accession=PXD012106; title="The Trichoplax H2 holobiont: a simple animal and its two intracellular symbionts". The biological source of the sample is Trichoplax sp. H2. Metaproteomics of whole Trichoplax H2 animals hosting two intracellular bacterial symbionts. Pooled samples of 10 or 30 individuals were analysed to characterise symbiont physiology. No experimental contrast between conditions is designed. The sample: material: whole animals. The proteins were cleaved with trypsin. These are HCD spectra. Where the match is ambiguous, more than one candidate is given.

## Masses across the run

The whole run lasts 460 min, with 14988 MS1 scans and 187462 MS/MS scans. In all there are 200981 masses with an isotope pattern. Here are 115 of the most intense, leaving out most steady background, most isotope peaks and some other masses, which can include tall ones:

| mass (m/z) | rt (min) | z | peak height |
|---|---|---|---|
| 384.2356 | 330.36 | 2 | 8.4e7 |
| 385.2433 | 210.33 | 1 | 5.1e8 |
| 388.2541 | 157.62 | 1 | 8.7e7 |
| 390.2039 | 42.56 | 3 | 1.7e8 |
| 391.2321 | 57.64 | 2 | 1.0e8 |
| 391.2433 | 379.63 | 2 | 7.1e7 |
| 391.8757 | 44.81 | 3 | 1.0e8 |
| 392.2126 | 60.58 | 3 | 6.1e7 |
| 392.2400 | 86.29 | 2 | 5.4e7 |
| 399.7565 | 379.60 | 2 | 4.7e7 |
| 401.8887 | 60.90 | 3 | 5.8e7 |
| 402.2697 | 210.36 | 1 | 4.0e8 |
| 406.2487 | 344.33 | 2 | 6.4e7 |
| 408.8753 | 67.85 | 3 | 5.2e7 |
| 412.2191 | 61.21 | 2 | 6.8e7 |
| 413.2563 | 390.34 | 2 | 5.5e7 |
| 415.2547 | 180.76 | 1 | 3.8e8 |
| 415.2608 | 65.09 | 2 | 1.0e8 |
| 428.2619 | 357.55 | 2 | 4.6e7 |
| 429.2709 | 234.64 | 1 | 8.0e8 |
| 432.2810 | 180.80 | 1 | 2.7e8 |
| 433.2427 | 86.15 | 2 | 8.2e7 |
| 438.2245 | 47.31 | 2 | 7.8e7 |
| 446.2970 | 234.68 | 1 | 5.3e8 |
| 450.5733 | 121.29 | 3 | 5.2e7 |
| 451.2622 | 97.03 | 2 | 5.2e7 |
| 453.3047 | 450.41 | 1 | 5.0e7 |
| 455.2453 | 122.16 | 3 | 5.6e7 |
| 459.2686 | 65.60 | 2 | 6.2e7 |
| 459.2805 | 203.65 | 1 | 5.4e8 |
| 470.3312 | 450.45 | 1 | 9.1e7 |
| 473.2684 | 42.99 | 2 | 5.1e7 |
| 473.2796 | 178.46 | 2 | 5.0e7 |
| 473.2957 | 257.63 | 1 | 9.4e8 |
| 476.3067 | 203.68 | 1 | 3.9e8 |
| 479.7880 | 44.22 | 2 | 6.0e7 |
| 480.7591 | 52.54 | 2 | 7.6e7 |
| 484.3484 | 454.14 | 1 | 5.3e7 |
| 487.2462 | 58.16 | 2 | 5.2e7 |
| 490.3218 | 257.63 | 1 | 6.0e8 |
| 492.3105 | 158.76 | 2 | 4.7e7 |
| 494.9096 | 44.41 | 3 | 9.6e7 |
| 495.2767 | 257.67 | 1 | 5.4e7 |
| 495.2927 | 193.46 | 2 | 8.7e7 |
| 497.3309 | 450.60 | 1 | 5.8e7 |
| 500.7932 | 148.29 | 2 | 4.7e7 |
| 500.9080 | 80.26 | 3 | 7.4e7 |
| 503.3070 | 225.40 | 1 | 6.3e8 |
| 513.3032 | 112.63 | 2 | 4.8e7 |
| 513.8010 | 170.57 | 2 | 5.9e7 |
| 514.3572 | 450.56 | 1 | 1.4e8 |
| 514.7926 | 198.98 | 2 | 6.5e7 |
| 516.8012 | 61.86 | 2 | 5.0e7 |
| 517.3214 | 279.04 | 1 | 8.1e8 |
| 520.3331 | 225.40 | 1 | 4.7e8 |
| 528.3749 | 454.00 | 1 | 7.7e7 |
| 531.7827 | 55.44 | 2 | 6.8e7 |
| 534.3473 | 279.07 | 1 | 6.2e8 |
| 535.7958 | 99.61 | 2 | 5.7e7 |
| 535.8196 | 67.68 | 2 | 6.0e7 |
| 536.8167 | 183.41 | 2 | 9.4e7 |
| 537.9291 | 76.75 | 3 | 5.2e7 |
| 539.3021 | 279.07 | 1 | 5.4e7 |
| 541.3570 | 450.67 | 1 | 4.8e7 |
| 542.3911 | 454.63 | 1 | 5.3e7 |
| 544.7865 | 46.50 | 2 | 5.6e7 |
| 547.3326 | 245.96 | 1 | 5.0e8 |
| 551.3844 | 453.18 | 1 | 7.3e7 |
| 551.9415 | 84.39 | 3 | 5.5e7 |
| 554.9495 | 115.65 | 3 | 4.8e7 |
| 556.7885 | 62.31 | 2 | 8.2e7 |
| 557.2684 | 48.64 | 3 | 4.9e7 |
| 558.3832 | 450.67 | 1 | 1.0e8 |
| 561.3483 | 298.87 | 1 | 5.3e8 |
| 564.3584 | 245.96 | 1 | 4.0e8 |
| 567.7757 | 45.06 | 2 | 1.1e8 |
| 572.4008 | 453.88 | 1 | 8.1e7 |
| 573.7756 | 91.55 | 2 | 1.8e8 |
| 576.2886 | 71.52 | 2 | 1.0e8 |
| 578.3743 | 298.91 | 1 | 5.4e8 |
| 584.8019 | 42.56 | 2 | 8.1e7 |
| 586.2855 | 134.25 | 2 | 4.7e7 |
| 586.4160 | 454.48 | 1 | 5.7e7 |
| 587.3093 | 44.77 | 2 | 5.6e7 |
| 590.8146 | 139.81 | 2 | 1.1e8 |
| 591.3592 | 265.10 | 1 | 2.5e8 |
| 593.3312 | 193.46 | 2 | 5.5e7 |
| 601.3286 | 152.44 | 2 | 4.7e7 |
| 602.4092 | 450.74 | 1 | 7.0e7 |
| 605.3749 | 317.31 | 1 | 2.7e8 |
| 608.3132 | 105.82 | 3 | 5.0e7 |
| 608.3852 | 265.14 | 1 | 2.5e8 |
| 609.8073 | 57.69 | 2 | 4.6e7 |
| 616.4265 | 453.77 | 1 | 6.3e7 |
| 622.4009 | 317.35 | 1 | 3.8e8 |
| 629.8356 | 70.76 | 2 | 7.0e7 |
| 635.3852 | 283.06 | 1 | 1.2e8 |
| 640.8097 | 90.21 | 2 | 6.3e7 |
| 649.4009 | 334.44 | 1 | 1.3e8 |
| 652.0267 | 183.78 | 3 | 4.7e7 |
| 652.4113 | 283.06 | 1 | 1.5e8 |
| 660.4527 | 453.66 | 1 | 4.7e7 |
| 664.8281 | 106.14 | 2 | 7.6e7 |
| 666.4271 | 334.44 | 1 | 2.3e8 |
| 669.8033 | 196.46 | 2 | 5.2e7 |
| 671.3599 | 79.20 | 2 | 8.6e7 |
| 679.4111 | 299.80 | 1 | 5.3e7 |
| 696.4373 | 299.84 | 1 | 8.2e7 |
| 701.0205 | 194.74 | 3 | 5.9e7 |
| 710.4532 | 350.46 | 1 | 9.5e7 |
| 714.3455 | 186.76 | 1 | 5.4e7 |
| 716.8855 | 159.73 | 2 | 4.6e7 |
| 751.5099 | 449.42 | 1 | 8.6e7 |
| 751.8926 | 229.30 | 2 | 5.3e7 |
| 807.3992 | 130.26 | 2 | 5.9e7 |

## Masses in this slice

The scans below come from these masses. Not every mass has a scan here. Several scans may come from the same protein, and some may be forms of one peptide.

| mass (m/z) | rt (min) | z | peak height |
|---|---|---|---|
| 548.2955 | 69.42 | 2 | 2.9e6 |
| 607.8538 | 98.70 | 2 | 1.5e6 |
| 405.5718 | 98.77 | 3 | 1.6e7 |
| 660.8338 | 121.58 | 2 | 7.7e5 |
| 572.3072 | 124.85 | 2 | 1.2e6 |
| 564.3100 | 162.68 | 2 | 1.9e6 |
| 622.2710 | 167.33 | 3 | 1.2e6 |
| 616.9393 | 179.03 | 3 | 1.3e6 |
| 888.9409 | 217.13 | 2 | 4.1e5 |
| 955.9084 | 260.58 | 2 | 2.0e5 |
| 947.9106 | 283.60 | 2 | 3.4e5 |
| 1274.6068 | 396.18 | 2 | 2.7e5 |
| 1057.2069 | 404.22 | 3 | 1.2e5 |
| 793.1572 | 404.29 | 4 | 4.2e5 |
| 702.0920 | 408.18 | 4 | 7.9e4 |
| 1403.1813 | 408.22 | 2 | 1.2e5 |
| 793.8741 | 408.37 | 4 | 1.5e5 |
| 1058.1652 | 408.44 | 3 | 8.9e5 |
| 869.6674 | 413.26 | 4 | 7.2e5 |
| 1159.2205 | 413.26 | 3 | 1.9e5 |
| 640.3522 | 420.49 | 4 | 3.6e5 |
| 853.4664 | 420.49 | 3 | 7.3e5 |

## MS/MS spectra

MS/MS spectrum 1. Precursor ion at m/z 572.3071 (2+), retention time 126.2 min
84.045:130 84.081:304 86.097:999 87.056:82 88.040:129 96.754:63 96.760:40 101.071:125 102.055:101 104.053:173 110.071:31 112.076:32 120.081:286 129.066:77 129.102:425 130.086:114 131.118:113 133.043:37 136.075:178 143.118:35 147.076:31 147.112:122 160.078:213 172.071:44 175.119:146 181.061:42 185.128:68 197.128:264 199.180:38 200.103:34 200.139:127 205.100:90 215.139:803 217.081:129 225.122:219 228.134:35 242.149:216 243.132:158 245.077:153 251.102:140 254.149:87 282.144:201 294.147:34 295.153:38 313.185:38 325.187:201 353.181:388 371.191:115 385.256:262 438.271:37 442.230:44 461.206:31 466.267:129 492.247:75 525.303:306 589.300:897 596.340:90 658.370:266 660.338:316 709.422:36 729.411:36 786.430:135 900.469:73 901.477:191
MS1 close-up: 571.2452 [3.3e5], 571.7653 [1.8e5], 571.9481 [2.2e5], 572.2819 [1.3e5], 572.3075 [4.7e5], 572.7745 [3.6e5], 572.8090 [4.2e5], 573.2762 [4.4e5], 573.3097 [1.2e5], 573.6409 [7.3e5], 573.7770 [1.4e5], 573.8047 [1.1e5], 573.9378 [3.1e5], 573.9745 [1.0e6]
Ranked matches: {"EIGALAPPTM(ox)K": "99%"}
Fragment annotation:
  147.112 y1
  294.147 y2
  492.247 y4
  589.300 y5
  295.153 y5^2+
  660.338 y6
  901.477 y9
  243.132 b2
  371.191 b4
  129.102 y1-18
  130.086 y1-17
  525.303 y5-64
  596.340 y6-64
  709.422 y7-64
  225.122 b2-18
  282.144 b3-18
  353.181 b4-18
  466.267 b5-18
  102.055 a1
  215.139 a2
  101.071 int GA-28
  129.066 int GA
  185.128 int AL
  242.149 int IGA
  313.185 int GALA
  84.045 immonium E-18
  84.081 immonium K-17
  86.097 immonium L/I
  104.053 immonium M
Probable second peptide in the scan: DENGAC(cam)IPLR [z=2] - y1 175.119, b2 245.077, y3 385.256, y5 658.370, y7 786.430, y8 900.469

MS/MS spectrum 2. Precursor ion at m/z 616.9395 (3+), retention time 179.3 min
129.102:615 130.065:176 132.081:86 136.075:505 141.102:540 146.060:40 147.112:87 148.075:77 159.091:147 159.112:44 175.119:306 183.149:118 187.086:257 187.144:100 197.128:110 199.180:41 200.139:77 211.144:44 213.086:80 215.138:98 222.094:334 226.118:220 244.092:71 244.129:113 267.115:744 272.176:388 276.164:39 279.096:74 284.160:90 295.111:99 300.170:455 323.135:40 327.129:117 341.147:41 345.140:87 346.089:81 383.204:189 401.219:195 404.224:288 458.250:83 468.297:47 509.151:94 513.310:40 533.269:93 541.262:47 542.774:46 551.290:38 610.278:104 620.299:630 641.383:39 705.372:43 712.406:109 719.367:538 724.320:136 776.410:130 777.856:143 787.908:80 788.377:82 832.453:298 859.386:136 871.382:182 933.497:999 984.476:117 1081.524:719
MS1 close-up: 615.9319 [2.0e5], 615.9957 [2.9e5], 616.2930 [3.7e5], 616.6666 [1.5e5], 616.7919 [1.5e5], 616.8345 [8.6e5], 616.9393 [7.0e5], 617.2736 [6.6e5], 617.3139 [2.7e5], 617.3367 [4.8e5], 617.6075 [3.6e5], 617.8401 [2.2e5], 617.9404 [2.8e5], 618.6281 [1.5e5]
Ranked matches: {"MYDDDKPIFNC(cam)FQR": "99%"}
Fragment annotation:
  175.119 y1
  610.278 y4
  724.320 y5
  871.382 y6
  984.476 y7
  1081.524 y8
  541.262 y8^2+
  777.856 y12^2+
  859.386 y13^2+
  295.111 b2
  267.115 a2
  346.089 int DDD
  509.151 int YDDD
  136.075 immonium Y
Probable second peptide in the scan: LWTLVSEQTR [z=2] - b2 300.170, b3 401.219, y3 404.224, y4 533.269, y5 620.299, y6 719.367, y7 832.453, y8 933.497

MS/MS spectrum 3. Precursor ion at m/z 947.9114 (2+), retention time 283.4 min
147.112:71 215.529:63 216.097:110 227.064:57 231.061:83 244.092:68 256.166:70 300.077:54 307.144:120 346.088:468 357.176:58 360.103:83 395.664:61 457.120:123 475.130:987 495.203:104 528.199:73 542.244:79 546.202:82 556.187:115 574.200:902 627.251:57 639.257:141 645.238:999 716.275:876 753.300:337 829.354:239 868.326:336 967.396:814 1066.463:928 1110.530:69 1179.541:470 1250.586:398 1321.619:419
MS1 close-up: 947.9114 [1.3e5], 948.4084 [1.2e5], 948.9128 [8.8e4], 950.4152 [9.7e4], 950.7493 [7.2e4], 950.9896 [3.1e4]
Ranked matches: {"(ac)-SDDDVAALVVDNGSGMC(cam)K": "99%"}
Fragment annotation:
  147.112 y1
  307.144 y2
  495.203 y4
  639.257 y6
  753.300 y7
  868.326 y8
  967.396 y9
  1066.463 y10
  1179.541 y11
  1250.586 y12
  1321.619 y13
  360.103 b3
  475.130 b4
  574.200 b5
  645.238 b6
  716.275 b7
  829.354 b8
  227.064 b2-18
  457.120 b4-18
  556.187 b5-18
  546.202 a5
  231.061 int DD
  256.166 int AAL
  346.088 int DDD
  357.176 int DVAA

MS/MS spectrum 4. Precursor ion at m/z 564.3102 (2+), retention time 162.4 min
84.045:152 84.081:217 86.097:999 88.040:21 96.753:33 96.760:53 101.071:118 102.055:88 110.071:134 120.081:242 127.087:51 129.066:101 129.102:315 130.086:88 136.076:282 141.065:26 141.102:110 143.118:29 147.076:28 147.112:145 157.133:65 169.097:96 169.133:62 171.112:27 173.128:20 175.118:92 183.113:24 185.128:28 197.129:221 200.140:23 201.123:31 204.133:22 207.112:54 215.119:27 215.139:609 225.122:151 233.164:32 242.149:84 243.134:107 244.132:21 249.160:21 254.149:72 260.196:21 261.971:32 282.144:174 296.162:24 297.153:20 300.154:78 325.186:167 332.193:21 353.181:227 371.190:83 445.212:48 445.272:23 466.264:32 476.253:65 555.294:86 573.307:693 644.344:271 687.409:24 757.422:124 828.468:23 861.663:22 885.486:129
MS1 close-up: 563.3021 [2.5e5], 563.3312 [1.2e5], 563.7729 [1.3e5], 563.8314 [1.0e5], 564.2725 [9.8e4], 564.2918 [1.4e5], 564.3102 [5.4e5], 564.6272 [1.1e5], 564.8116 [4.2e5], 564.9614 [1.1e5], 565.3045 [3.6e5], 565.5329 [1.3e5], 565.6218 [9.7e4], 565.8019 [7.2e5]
Relative to scan 1, the neutral mass is about 15.99 Da lighter. Recurring here: that scan's b2, b4 and y1. Moved by the same mass: scan 1's y4 to 476.253, y5 to 573.307, y6 to 644.344, y9 to 885.486.
Ranked matches: {"EIGALAPPTMK": "99%"}
Fragment annotation:
  147.112 y1
  476.253 y4
  573.307 y5
  644.344 y6
  757.422 y7
  828.468 y8
  885.486 y9
  243.134 b2
  300.154 b3
  371.190 b4
  129.102 y1-18
  130.086 y1-17
  225.122 b2-18
  282.144 b3-18
  353.181 b4-18
  466.264 b5-18
  102.055 a1
  215.139 a2
  101.071 int GA-28
  129.066 int GA
  141.102 int AP-28
  143.118 int IG-28
  157.133 int AL-28
  169.097 int AP
  171.112 int IG
  185.128 int AL
  242.149 int IGA
  296.162 int PPT
  84.045 immonium E-18
  84.081 immonium K-17
  86.097 immonium L/I

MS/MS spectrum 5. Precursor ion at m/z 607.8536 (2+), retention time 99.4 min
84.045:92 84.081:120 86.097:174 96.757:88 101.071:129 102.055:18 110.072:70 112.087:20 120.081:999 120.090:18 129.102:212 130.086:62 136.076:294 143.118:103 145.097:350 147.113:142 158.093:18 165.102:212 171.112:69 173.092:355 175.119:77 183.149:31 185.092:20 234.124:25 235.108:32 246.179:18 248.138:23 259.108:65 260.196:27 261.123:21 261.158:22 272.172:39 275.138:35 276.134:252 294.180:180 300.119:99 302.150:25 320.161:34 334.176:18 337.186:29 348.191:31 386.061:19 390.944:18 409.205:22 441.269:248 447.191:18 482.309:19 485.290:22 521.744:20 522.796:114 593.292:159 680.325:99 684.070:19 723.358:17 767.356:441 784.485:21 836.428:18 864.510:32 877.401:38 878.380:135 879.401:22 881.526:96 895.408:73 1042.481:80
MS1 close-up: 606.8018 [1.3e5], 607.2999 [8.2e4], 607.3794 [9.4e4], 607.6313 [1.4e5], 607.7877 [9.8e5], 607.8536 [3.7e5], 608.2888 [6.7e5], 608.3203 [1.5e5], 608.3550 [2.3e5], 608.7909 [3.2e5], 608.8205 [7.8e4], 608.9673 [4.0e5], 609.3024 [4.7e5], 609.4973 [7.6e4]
Ranked matches: {"AVYPSIVGRPR": "99%"}
Fragment annotation:
  175.119 y1
  272.172 y2
  485.290 y4
  784.485 y7
  881.526 y8
  441.269 y8^2+
  522.796 y9^2+
  171.112 b2
  334.176 b3
  158.093 y1-17
  864.510 y8-17
  143.118 a2
  86.097 immonium L/I
  112.087 immonium R-17
  136.076 immonium Y

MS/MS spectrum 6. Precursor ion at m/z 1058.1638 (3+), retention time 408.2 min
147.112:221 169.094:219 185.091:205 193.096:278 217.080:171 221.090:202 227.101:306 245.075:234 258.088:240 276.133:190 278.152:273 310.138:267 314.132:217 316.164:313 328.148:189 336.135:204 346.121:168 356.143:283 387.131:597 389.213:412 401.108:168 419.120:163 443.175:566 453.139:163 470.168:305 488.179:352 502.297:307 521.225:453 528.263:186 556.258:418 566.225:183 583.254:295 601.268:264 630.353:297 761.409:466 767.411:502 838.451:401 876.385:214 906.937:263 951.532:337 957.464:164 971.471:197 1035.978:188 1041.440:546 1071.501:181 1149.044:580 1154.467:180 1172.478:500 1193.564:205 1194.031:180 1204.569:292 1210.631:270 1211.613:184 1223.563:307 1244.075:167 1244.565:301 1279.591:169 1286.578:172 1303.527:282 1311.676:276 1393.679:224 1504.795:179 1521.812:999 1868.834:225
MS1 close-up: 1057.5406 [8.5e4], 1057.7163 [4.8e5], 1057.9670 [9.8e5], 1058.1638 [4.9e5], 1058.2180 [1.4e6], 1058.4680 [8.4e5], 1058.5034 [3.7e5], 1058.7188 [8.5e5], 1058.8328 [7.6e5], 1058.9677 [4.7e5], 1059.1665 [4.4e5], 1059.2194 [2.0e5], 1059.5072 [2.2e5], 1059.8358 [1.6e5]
Ranked matches: {"C(cam)PETLFQPAFIGMESAGIHETTYNSIMK": "90%"}
Fragment annotation:
  147.112 y1
  278.152 y2
  957.464 y8
  1223.563 y10
  1393.679 y12
  1868.834 y17
  1149.044 y21^2+
  258.088 b2
  387.131 b3
  488.179 b4
  601.268 b5
  876.385 b7
  1204.569 y22-17^2+
  470.168 b4-18
  583.254 b5-18
  310.138 int PET-18
  316.164 int PAF
  328.148 int PET
  389.213 int LFQ

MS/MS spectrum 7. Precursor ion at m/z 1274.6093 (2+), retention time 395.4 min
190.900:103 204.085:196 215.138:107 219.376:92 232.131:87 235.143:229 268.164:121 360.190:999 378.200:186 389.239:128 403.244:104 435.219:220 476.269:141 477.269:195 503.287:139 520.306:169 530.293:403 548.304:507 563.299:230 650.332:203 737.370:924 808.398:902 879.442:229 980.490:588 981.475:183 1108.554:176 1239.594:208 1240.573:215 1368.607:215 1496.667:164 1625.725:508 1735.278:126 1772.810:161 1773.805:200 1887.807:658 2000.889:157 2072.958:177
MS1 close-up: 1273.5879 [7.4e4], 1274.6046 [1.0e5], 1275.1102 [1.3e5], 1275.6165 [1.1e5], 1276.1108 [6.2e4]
Ranked matches: {"LTYVALDFEQEMQTAASSSSLEK": "99%"}
Fragment annotation:
  389.239 y3
  476.269 y4
  563.299 y5
  650.332 y6
  737.370 y7
  808.398 y8
  879.442 y9
  980.490 y10
  1108.554 y11
  1239.594 y12
  1368.607 y13
  1496.667 y14
  1625.725 y15
  1772.810 y16
  1887.807 y17
  2000.889 y18
  215.138 b2
  378.200 b3
  477.269 b4
  548.304 b5
  2072.958 b19
  360.190 b3-18
  530.293 b5-18
  435.219 int TYVA
  1773.805 y16 13C

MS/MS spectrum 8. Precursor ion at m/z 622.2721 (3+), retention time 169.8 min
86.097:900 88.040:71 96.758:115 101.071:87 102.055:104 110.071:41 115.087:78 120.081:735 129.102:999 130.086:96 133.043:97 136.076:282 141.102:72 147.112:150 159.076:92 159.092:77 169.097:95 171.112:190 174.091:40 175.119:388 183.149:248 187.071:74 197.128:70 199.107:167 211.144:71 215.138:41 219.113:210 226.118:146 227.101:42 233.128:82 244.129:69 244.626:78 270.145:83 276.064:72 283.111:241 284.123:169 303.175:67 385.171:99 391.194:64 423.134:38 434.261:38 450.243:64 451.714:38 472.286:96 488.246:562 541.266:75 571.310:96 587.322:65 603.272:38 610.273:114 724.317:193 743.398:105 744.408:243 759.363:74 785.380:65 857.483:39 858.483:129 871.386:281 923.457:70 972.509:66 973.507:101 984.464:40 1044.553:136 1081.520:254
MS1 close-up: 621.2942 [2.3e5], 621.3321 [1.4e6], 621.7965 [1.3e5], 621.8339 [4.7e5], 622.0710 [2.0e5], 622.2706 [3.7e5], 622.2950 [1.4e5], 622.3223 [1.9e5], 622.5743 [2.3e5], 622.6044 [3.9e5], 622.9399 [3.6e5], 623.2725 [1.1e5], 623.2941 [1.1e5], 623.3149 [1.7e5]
Compared with scan 2, the neutral mass is about 16.00 Da heavier. Shared peaks include that scan's y1, y4, y5, y6, y7, y8 and y8^2+.
Ranked matches: {"M(ox)YDDDKPIFNC(cam)FQR": "99%"}
Fragment annotation:
  175.119 y1
  303.175 y2
  450.243 y3
  610.273 y4
  724.317 y5
  871.386 y6
  984.464 y7
  1081.520 y8
  541.266 y8^2+
  283.111 a2
  86.097 immonium L/I
  88.040 immonium D
  101.071 immonium Q
  120.081 immonium F
  133.043 immonium C(cam)
  136.076 immonium Y
Probable second peptide in the scan: TPADLGVDISPR [z=2] - b2 199.107, b3 270.145, b4 385.171, y4 472.286, y7 743.398

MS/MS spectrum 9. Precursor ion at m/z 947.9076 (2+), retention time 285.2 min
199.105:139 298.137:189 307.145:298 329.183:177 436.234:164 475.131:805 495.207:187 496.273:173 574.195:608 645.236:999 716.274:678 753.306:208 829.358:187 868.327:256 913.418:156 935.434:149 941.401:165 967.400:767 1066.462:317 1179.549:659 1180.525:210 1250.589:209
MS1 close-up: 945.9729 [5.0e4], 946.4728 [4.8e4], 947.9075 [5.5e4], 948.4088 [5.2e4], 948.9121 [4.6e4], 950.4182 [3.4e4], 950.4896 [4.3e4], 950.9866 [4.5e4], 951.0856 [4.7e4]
The same precursor as scan 3, but 2 min later. Recurring here: that scan's y2, y4, y7, y8, y9, y10, y11 and y12.
Ranked matches: {"(ac)-SDDDVAALVVDNGSGMC(cam)K": "99%"}
Fragment annotation:
  307.145 y2
  495.207 y4
  753.306 y7
  868.327 y8
  967.400 y9
  1066.462 y10
  1179.549 y11
  1250.589 y12
  475.131 b4
  574.195 b5
  645.236 b6
  716.274 b7
  829.358 b8

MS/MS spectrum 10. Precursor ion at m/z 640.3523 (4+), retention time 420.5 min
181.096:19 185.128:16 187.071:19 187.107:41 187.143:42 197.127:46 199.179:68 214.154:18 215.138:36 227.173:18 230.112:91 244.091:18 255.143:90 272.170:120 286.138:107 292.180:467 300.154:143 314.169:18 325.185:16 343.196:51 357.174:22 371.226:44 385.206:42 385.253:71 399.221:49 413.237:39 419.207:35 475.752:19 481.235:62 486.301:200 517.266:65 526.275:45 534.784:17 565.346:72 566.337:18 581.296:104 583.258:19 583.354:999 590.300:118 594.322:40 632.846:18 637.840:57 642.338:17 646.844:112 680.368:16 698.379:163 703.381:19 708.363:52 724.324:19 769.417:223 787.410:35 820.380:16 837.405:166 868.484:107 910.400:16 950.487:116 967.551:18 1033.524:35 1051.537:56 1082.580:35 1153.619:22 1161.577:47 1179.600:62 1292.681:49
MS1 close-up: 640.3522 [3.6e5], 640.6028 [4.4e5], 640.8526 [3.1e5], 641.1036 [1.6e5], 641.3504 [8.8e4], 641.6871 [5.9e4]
Ranked matches: {"ITHEINELTQIIADVVADPTLPR": "99%"}
Fragment annotation:
  272.170 y2
  385.253 y3
  486.301 y4
  583.354 y5
  292.180 y5^2+
  698.379 y6
  769.417 y7
  868.484 y8
  967.551 y9
  1082.580 y10
  1153.619 y11
  215.138 b2
  481.235 b4
  594.322 b5
  708.363 b6
  837.405 b7
  419.207 b7^2+
  950.487 b8
  475.752 b8^2+
  1051.537 b9
  526.275 b9^2+
  1179.600 b10
  590.300 b10^2+
  1292.681 b11
  646.844 b11^2+
  703.381 b12^2+
  255.143 y2-17
  565.346 y5-18
  680.368 y6-18
  197.127 b2-18
  820.380 b7-17
  1033.524 b9-18
  517.266 b9-18^2+
  1161.577 b10-18
  581.296 b10-18^2+
  637.840 b11-18^2+
  787.410 b14-18^2+
  187.143 a2
  185.128 int IA
  187.071 int AD
  199.179 int II-28
  227.173 int II
  230.112 int TQ
  244.091 int NE
  286.138 int ADV
  300.154 int IAD
  314.169 int DVV
  325.185 int LTQ-18
  343.196 int LTQ
  357.174 int EIN
  385.206 int ADVV
  399.221 int IADV
  413.237 int IIAD

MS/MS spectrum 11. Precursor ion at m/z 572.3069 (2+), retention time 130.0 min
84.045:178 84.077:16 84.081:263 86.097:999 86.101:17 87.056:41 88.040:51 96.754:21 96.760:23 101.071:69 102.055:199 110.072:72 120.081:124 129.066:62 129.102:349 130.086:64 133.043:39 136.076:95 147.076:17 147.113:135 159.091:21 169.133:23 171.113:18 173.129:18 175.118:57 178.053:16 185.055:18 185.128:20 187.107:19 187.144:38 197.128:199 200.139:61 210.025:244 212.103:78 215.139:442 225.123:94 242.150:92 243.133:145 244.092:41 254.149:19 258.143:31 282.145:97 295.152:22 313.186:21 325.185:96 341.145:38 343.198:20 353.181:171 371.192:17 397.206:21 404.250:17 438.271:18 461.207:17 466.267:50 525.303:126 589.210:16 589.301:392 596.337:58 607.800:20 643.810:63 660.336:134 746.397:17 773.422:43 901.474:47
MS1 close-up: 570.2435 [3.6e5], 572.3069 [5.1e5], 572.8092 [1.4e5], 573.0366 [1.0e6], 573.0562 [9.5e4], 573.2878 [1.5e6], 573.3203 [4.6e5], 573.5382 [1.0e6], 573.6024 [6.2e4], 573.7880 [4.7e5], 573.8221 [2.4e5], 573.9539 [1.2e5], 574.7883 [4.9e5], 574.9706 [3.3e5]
The same precursor as scan 1, but 4 min later. Recurring here: that scan's b2, b4, y1, y5, y5^2+, y6 and y9.
Ranked matches: {"EIGALAPPTM(ox)K": "99%"}
Fragment annotation:
  147.113 y1
  589.301 y5
  295.152 y5^2+
  660.336 y6
  773.422 y7
  901.474 y9
  243.133 b2
  371.192 b4
  129.102 y1-18
  130.086 y1-17
  525.303 y5-64
  596.337 y6-64
  225.123 b2-18
  282.145 b3-18
  353.181 b4-18
  466.267 b5-18
  102.055 a1
  215.139 a2
  343.198 a4
  101.071 int GA-28
  129.066 int GA
  171.113 int IG
  185.128 int AL
  242.150 int IGA
  313.186 int GALA
  84.045 immonium E-18
  84.081 immonium K-17
  86.097 immonium L/I

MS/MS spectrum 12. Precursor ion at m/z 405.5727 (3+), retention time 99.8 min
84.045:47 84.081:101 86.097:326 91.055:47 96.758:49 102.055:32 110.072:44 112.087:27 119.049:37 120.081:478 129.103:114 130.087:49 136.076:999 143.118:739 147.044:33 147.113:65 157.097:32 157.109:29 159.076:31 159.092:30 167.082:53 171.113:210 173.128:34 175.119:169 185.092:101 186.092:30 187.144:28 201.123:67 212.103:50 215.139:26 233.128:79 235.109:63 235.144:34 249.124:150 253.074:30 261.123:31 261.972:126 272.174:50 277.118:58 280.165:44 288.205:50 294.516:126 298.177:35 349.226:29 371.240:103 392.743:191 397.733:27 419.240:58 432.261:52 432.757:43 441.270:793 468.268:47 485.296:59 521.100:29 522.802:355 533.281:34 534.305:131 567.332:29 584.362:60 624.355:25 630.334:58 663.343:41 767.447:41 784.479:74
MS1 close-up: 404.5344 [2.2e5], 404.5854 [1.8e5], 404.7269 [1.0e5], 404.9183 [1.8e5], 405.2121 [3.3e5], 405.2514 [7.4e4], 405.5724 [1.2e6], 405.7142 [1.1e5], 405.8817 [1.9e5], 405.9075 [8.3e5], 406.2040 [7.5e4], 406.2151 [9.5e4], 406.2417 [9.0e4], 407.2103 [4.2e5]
Same neutral mass as scan 5, in a different charge state and at about the same time. Recurring here: scan 5's b2, y1, y2, y4, y7, y8^2+ and y9^2+.
Ranked matches: {"AVYPSIVGRPR": "99%"}
Fragment annotation:
  175.119 y1
  272.174 y2
  485.296 y4
  584.362 y5
  349.226 y6^2+
  784.479 y7
  392.743 y7^2+
  441.270 y8^2+
  294.516 y8^3+
  522.802 y9^2+
  171.113 b2
  157.109 y1-18
  468.268 y4-17
  567.332 y5-17
  767.447 y7-17
  432.261 y8-18^2+
  432.757 y8-17^2+
  143.118 a2
  129.103 int VG-28
  157.097 int VG
  167.082 int PS-18
  173.128 int SI-28
  185.092 int PS
  201.123 int SI
  233.128 int YP-28
  261.123 int YP
  280.165 int PSI-18
  298.177 int PSI
  86.097 immonium L/I
  112.087 immonium R-17
  136.076 immonium Y

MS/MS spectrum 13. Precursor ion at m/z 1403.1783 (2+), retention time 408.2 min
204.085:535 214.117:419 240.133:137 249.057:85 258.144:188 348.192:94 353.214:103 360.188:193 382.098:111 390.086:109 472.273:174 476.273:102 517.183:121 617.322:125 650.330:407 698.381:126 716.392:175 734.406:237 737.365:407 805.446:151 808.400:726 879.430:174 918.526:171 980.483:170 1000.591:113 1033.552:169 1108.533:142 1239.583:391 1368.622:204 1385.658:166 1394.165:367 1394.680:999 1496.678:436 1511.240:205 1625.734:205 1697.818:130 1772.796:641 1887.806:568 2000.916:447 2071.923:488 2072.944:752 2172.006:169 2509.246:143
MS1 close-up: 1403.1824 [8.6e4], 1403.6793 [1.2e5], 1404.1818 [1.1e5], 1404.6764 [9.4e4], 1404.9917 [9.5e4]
Against scan 7, the neutral mass is about 257.14 Da heavier. The peaks in common include that scan's y11, y12, y13, y14, y15, y16, y17 and y18. Shifted by that mass: that scan's b2 to 472.273 (b4 here), b4 to 734.406 (b6 here), b5 to 805.446 (b7 here).
Ranked matches: {"EKLTYVALDFEQEMQTAASSSSLEK": "99%"}
Fragment annotation:
  476.273 y4
  650.330 y6
  737.365 y7
  808.400 y8
  879.430 y9
  980.483 y10
  1108.533 y11
  1239.583 y12
  1368.622 y13
  1496.678 y14
  1625.734 y15
  1772.796 y16
  1887.806 y17
  2000.916 y18
  2071.923 y19
  258.144 b2
  472.273 b4
  734.406 b6
  805.446 b7
  918.526 b8
  1033.552 b9
  1697.818 b14
  240.133 b2-18
  353.214 b3-18
  617.322 b5-18
  716.392 b6-18
  1394.165 p-18^2+
  1394.680 p-17^2+

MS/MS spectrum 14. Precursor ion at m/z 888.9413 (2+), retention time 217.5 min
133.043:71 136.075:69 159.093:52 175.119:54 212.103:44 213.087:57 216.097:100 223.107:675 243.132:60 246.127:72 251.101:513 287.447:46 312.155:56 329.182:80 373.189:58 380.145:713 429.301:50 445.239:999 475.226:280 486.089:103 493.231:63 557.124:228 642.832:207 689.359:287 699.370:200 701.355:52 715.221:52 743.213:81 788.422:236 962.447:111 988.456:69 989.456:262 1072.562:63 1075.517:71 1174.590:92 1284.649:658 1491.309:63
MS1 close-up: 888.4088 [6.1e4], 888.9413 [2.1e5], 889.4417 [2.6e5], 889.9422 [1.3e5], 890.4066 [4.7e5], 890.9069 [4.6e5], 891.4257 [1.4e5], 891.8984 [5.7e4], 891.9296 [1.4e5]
Ranked matches: {"SYELPDGQVVTIGNER": "99%"}
Fragment annotation:
  175.119 y1
  475.226 y4
  689.359 y6
  788.422 y7
  1072.562 y10
  1284.649 y12
  642.832 y12^2+
  699.370 y13^2+
  251.101 b2
  380.145 b3
  493.231 b4
  989.456 b9
  223.107 a2
  213.087 int PD
  243.132 int EL
  136.075 immonium Y

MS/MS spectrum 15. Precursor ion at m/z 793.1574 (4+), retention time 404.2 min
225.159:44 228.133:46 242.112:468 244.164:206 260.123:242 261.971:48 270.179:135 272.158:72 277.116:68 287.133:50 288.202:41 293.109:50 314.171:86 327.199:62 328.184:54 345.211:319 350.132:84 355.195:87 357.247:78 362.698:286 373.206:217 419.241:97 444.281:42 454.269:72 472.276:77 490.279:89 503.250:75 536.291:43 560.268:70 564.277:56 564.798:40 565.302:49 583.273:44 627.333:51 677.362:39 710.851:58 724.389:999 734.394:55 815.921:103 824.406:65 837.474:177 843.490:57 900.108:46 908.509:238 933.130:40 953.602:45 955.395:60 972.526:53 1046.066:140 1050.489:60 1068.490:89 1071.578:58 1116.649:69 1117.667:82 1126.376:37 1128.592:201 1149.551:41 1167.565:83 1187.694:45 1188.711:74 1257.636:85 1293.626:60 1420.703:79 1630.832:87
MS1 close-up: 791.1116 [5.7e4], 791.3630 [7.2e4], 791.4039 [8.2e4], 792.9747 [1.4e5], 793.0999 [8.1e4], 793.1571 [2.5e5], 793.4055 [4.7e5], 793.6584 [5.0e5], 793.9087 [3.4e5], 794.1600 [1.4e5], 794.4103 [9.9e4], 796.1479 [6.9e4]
Ranked matches: {"TTGIVLDSGDGVSHTVPIYEGYALPHAMIR": "99%"}
Fragment annotation:
  288.202 y2
  419.241 y3
  490.279 y4
  627.333 y5
  314.171 y5^2+
  724.389 y6
  362.698 y6^2+
  837.474 y7
  908.509 y8
  1071.578 y9
  536.291 y9^2+
  1128.592 y10
  564.798 y10^2+
  1257.636 y11
  1420.703 y12
  710.851 y12^2+
  1630.832 y14
  815.921 y14^2+
  900.108 y25^3+
  933.130 y26^3+
  260.123 b3
  373.206 b4
  472.276 b5
  242.112 b3-18
  355.195 b4-18
  454.269 b5-18
  345.211 a4
  444.281 a5
  270.179 int GIV
  272.158 int TGI
  328.184 int VLD
  350.132 int YEG
  503.250 int PIYE
  560.268 int PIYEG
  565.302 y10^2+ 13C

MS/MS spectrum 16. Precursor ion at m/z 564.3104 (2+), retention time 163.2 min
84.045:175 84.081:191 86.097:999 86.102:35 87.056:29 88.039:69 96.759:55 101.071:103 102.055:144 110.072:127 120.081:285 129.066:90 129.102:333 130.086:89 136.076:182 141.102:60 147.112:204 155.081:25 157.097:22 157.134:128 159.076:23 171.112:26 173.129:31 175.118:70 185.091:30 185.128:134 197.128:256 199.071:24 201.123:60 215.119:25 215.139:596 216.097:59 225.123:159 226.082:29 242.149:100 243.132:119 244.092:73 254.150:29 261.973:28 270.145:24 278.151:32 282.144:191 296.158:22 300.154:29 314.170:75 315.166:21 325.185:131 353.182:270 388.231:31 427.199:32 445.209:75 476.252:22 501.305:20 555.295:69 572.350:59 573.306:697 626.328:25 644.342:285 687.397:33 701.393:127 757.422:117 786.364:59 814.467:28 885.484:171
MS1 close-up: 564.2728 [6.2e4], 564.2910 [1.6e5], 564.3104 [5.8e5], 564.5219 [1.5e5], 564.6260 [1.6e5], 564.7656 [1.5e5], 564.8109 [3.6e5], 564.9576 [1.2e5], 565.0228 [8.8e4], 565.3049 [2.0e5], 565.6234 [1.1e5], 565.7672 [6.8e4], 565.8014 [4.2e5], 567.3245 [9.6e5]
Same precursor as scan 4. Recurring here: that scan's b2, b3, y1, y4, y5, y6, y7 and y9.
Ranked matches: {"EIGALAPPTMK": "99%"}
Fragment annotation:
  147.112 y1
  278.151 y2
  476.252 y4
  573.306 y5
  644.342 y6
  757.422 y7
  885.484 y9
  243.132 b2
  300.154 b3
  129.102 y1-18
  130.086 y1-17
  626.328 y6-18
  225.123 b2-18
  282.144 b3-18
  353.182 b4-18
  102.055 a1
  215.139 a2
  101.071 int GA-28
  129.066 int GA
  157.134 int AL-28
  171.112 int IG
  185.128 int AL
  242.149 int IGA
  296.158 int PPT
  427.199 int PPTM
  84.045 immonium E-18
  84.081 immonium K-17
  86.097 immonium L/I

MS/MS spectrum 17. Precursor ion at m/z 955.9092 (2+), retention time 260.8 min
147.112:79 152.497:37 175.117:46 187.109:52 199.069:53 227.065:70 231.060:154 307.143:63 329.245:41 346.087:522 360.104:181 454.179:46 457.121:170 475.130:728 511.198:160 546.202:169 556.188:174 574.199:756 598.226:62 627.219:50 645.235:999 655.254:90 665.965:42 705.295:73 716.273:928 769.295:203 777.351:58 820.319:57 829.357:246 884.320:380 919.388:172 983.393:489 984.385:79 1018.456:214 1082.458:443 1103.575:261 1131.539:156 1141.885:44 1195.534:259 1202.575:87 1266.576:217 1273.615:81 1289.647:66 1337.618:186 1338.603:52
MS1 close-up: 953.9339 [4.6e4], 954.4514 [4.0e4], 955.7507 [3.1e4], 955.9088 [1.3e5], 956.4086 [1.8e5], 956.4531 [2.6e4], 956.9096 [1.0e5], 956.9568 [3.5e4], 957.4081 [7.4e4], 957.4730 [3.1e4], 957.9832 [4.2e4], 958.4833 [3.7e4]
Relative to scan 3, the neutral mass is about 16.00 Da heavier. Recurring here: that scan's b3, b4, b5, b6, b7, b8, y1 and y2. Shifted by that mass: scan 3's y4 to 511.198, y6 to 655.254, y7 to 769.295, y8 to 884.320, y9 to 983.393.
Ranked matches: {"(ac)-SDDDVAALVVDNGSGM(ox)C(cam)K": "99%"}
Fragment annotation:
  147.112 y1
  307.143 y2
  454.179 y3
  511.198 y4
  598.226 y5
  655.254 y6
  769.295 y7
  884.320 y8
  983.393 y9
  1082.458 y10
  1195.534 y11
  1266.576 y12
  1337.618 y13
  360.104 b3
  475.130 b4
  574.199 b5
  645.235 b6
  716.273 b7
  829.357 b8
  705.295 y7-64
  820.319 y8-64
  919.388 y9-64
  1018.456 y10-64
  1131.539 y11-64
  1202.575 y12-64
  1273.615 y13-64
  227.065 b2-18
  457.121 b4-18
  556.188 b5-18
  627.219 b6-18
  546.202 a5
  231.060 int DD
  346.087 int DDD

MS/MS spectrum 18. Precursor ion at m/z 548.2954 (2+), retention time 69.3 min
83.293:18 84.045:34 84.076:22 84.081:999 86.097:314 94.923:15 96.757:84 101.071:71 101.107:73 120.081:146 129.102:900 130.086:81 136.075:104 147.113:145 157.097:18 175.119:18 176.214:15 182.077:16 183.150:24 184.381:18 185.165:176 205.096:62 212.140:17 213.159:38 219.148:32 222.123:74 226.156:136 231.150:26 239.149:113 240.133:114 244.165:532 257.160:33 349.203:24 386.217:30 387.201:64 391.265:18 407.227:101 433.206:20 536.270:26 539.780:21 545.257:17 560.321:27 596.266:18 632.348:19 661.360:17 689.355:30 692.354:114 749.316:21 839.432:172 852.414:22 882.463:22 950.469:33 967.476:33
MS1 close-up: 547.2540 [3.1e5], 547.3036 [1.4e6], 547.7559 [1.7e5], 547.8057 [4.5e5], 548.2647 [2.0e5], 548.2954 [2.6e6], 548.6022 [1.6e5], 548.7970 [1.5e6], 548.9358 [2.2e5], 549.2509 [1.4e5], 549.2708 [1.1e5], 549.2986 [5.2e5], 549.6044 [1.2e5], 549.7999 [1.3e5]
Ranked matches: {"KQFGVEYPK": "99%"}
Fragment annotation:
  147.113 y1
  244.165 y2
  407.227 y3
  536.270 y4
  692.354 y6
  839.432 y7
  967.476 y8
  257.160 b2
  560.321 b5
  689.355 b6
  852.414 b7
  129.102 y1-18
  130.086 y1-17
  226.156 y2-18
  950.469 y8-17
  239.149 b2-18
  240.133 b2-17
  386.217 b3-18
  387.201 b3-17
  222.123 b4-18^2+
  101.107 a1
  661.360 a6
  539.780 p-17^2+
  433.206 int FGVE
  84.045 immonium E-18
  84.081 immonium K-17
  101.071 immonium Q
  120.081 immonium F
  136.075 immonium Y

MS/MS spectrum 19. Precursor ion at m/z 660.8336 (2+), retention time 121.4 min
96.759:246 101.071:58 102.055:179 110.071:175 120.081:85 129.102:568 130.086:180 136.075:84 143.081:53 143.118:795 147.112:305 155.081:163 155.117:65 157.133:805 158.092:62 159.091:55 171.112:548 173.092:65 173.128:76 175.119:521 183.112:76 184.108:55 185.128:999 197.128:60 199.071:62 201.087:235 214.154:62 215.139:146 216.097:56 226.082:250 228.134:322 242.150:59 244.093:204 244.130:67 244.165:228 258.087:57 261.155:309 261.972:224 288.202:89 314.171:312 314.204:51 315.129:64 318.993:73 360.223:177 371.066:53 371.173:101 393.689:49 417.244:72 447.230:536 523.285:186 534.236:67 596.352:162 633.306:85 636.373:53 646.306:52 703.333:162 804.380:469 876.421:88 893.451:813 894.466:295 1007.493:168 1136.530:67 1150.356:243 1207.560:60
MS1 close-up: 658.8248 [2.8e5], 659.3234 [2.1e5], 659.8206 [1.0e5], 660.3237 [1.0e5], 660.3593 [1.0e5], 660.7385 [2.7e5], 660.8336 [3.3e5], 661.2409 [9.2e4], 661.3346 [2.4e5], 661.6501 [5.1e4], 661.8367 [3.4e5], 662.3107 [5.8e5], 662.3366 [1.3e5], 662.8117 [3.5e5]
Ranked matches: {"IAENPC(cam)IYVNK": "99%"}
Fragment annotation:
  147.112 y1
  261.155 y2
  360.223 y3
  523.285 y4
  636.373 y5
  893.451 y7
  447.230 y7^2+
  1007.493 y8
  1136.530 y9
  185.128 b2
  314.171 b3
  129.102 y1-18
  130.086 y1-17
  244.130 y2-17
  876.421 y7-17
  157.133 a2
  315.129 int AEN
  371.173 int PC(cam)I
  534.236 int PC(cam)IY
  633.306 int PC(cam)IYV
  102.055 immonium E
  136.075 immonium Y

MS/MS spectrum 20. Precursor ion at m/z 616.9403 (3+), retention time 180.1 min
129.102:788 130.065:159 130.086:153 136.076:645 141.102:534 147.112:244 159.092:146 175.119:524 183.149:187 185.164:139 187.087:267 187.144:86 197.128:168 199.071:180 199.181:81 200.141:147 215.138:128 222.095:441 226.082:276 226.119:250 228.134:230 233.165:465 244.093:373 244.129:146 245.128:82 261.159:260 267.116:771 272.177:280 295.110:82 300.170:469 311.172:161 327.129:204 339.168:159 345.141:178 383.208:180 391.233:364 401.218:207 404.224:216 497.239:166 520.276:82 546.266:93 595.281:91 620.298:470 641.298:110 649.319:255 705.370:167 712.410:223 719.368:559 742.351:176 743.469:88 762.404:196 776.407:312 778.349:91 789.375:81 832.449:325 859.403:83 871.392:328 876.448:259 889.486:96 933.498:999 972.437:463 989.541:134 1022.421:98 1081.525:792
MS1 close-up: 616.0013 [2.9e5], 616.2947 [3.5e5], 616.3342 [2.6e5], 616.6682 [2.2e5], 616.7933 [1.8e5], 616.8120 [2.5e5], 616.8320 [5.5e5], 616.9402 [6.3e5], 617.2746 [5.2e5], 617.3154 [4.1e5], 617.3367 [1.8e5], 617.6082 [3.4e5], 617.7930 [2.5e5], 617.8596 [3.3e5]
Same precursor as scan 2. Shared peaks include that scan's b2, y1, y6 and y8.
Ranked matches: {"MYDDDKPIFNC(cam)FQR": "90%"}
Fragment annotation:
  175.119 y1
  871.392 y6
  1081.525 y8
  295.110 b2
  267.116 a2
  136.076 immonium Y
Probable second peptide in the scan: ENLNIEEPFK [z=2] - y1 147.112, b2 244.093, y3 391.233, y4 520.276, y5 649.319, y6 762.404, y7 876.448

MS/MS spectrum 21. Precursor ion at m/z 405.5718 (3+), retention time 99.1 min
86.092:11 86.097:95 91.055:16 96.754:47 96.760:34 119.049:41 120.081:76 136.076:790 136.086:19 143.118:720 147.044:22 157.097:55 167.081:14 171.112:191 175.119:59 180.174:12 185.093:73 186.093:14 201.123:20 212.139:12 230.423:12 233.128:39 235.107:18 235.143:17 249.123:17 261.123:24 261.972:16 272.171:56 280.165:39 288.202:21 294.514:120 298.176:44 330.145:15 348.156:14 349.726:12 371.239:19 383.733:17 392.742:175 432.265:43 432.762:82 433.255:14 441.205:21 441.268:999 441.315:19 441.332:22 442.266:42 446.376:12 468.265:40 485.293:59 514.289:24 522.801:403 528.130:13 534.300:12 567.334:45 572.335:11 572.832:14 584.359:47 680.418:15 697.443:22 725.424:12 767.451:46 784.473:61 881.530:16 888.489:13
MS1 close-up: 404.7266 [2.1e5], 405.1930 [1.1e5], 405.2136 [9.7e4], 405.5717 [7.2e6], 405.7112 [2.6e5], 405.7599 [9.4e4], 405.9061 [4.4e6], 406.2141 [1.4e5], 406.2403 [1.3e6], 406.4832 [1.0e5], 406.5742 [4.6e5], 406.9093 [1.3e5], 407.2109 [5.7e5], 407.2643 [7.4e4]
Same neutral mass as scan 5, in a different charge state and at about the same time. The peaks in common include scan 5's b2, y1, y2, y4, y7, y8, y8^2+ and y9^2+.
Ranked matches: {"AVYPSIVGRPR": "99%"}
Fragment annotation:
  175.119 y1
  272.171 y2
  485.293 y4
  584.359 y5
  697.443 y6
  784.473 y7
  392.742 y7^2+
  881.530 y8
  441.268 y8^2+
  294.514 y8^3+
  522.801 y9^2+
  572.335 y10^2+
  171.112 b2
  468.265 y4-17
  567.334 y5-17
  680.418 y6-17
  767.451 y7-17
  383.733 y7-18^2+
  432.265 y8-18^2+
  514.289 y9-17^2+
  143.118 a2
  157.097 int VG
  167.081 int PS-18
  185.093 int PS
  201.123 int SI
  233.128 int YP-28
  261.123 int YP
  280.165 int PSI-18
  298.176 int PSI
  330.145 int YPS-18
  348.156 int YPS
  86.097 immonium L/I
  136.076 immonium Y
  572.832 y10^2+ 13C

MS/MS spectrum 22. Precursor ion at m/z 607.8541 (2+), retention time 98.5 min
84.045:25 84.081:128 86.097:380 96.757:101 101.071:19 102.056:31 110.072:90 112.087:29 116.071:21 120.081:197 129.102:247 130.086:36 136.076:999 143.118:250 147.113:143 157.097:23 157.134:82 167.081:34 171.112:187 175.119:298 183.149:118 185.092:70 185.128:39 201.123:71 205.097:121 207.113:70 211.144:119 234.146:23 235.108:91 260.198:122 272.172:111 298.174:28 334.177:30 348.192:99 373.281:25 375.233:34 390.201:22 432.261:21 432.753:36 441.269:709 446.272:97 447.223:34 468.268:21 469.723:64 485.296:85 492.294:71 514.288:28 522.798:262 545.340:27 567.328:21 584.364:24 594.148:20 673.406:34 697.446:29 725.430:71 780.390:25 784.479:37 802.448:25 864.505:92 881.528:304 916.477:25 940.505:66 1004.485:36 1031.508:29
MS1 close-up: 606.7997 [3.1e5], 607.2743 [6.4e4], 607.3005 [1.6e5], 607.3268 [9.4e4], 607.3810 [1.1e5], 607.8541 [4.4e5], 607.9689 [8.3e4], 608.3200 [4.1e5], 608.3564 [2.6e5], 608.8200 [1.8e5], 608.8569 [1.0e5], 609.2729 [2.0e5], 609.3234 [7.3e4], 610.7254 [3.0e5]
The same neutral mass as scan 21, at another charge. Shared peaks include that scan's y2, y4, y5, y6, y7, y8, y8^2+ and y9^2+.
Ranked matches: {"AVYPSIVGRPR": "99%"}
Fragment annotation:
  175.119 y1
  272.172 y2
  485.296 y4
  584.364 y5
  697.446 y6
  784.479 y7
  881.528 y8
  441.269 y8^2+
  522.798 y9^2+
  171.112 b2
  334.177 b3
  468.268 y4-17
  567.328 y5-17
  864.505 y8-17
  432.261 y8-18^2+
  432.753 y8-17^2+
  514.288 y9-17^2+
  143.118 a2
  129.102 int VG-28
  157.097 int VG
  167.081 int PS-18
  185.092 int PS
  201.123 int SI
  298.174 int PSI
  447.223 int VYPS
  86.097 immonium L/I
  112.087 immonium R-17
  136.076 immonium Y
Probable second peptide in the scan: LADNEQVASLR [z=2] - b2 185.128, y3 375.233, y4 446.272, y5 545.340, y9 1031.508

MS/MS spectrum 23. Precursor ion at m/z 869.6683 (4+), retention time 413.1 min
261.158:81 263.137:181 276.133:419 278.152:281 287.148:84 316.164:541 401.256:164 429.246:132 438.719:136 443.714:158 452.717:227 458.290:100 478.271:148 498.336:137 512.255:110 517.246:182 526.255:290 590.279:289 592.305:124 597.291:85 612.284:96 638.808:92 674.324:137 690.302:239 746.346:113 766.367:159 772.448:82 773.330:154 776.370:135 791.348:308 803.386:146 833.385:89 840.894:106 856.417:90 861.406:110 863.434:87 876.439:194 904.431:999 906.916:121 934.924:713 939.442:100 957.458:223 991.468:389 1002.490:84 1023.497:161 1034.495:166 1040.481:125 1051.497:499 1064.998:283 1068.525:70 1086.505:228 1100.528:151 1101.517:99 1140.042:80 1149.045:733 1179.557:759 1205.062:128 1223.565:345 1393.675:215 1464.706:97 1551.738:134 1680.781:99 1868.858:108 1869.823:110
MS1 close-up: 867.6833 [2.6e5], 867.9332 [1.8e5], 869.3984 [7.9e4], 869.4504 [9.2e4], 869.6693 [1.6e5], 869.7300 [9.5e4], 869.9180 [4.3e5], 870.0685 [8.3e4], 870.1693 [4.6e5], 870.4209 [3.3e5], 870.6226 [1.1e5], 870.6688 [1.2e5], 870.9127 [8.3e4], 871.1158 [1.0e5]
Compared with scan 6, this peptide measures about 303.17 Da heavier. The peaks in common include scan 6's y2, y8, y10, y12, y17 and y21^2+. Moved by the same mass: scan 6's b3 to 690.302 (b5 here), b4 to 791.348 (b6 here), b5 to 904.431 (b7 here), b7 to 1179.557 (b9 here).
Ranked matches: {"FRC(cam)PETLFQPAFIGMESAGIHETTYNSIMK": "99%"}
Fragment annotation:
  278.152 y2
  478.271 y4
  592.305 y5
  856.417 y7
  957.458 y8
  1086.505 y9
  1223.565 y10
  612.284 y10^2+
  1393.675 y12
  1464.706 y13
  1551.738 y14
  776.370 y14^2+
  1680.781 y15
  840.894 y15^2+
  1868.858 y17
  934.924 y17^2+
  991.468 y18^2+
  1064.998 y19^2+
  1100.528 y20^2+
  1149.045 y21^2+
  766.367 y21^3+
  690.302 b5
  791.348 b6
  904.431 b7
  452.717 b7^2+
  1051.497 b8
  526.255 b8^2+
  1179.557 b9
  590.279 b9^2+
  638.808 b10^2+
  674.324 b11^2+
  1140.042 y21-18^2+
  287.148 b2-17
  773.330 b6-18
  443.714 b7-18^2+
  517.246 b8-18^2+
  876.439 a7
  1023.497 a8
  261.158 int LF
  276.133 int FQ
  316.164 int PAF
  429.246 int PAFI

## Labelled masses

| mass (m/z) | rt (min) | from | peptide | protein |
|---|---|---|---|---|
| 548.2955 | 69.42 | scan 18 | KQFGVEYPK | Glutathione S-transferase 3, mitochondrial (B3RX47) |
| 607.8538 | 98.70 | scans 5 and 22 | AVYPSIVGRPR | a variant or close relative of actin |
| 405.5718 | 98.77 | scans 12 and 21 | AVYPSIVGRPR | a variant or close relative of actin |
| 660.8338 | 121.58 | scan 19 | IAENPC(cam)IYVNK | DNA-directed RNA polymerase subunit (B3RJJ7) |
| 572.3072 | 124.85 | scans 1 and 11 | EIGALAPPTM(ox)K | a variant or close relative of actin |
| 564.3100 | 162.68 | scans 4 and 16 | EIGALAPPTMK | a variant or close relative of actin |
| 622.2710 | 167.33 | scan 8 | M(ox)YDDDKPIFNC(cam)FQR | Glutathione S-transferase 3, mitochondrial (B3RX47) |
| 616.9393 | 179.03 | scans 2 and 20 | MYDDDKPIFNC(cam)FQR | Glutathione S-transferase 3, mitochondrial (B3RX47) |
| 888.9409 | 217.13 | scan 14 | SYELPDGQVVTIGNER | a variant or close relative of actin |
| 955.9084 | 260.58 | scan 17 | (ac)-SDDDVAALVVDNGSGM(ox)C(cam)K | a variant or close relative of actin |
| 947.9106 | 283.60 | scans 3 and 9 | (ac)-SDDDVAALVVDNGSGMC(cam)K | a variant or close relative of actin |
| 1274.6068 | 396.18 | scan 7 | LTYVALDFEQEMQTAASSSSLEK | a variant or close relative of actin |
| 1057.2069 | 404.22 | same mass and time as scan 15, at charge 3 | TTGIVLDSGDGVSHTVPIYEGYALPHAMIR | a variant or close relative of actin |
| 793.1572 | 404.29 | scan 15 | TTGIVLDSGDGVSHTVPIYEGYALPHAMIR | a variant or close relative of actin |
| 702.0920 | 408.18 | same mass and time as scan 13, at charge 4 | EKLTYVALDFEQEMQTAASSSSLEK | a variant or close relative of actin |
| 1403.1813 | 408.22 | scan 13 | EKLTYVALDFEQEMQTAASSSSLEK | a variant or close relative of actin |
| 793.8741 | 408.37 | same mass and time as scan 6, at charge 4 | C(cam)PETLFQPAFIGMESAGIHETTYNSIMK | a variant or close relative of actin |
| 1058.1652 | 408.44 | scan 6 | C(cam)PETLFQPAFIGMESAGIHETTYNSIMK | a variant or close relative of actin |
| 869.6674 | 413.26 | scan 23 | FRC(cam)PETLFQPAFIGMESAGIHETTYNSIMK | a variant or close relative of actin |
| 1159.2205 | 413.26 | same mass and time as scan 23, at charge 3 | FRC(cam)PETLFQPAFIGMESAGIHETTYNSIMK | a variant or close relative of actin |
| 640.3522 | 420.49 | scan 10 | ITHEINELTQIIADVVADPTLPR | DNA-directed RNA polymerase subunit (B3RJJ7) |
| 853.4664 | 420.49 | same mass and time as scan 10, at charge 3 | ITHEINELTQIIADVVADPTLPR | DNA-directed RNA polymerase subunit (B3RJJ7) |

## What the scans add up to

- Scans 1, 3, 4, 5, 6, 7, 9, 11, 12, 13, 14, 15, 16, 17, 21, 22 and 23: 9 peptides of Actin (actin, Q7YTV5, Trichoplax adhaerens) or of its close relatives.
- Scans 2, 8, 18 and 20: 2 peptides of Glutathione S-transferase 3, mitochondrial (TRIADDRAFT_25309, B3RX47, Trichoplax adhaerens). These scans cover residues 36-58 of its 139 residues.
- Scans 10 and 19: 2 peptides of DNA-directed RNA polymerase subunit (TRIADDRAFT_19600, B3RJJ7, Trichoplax adhaerens). These scans cover residues 51-84 of its 129 residues.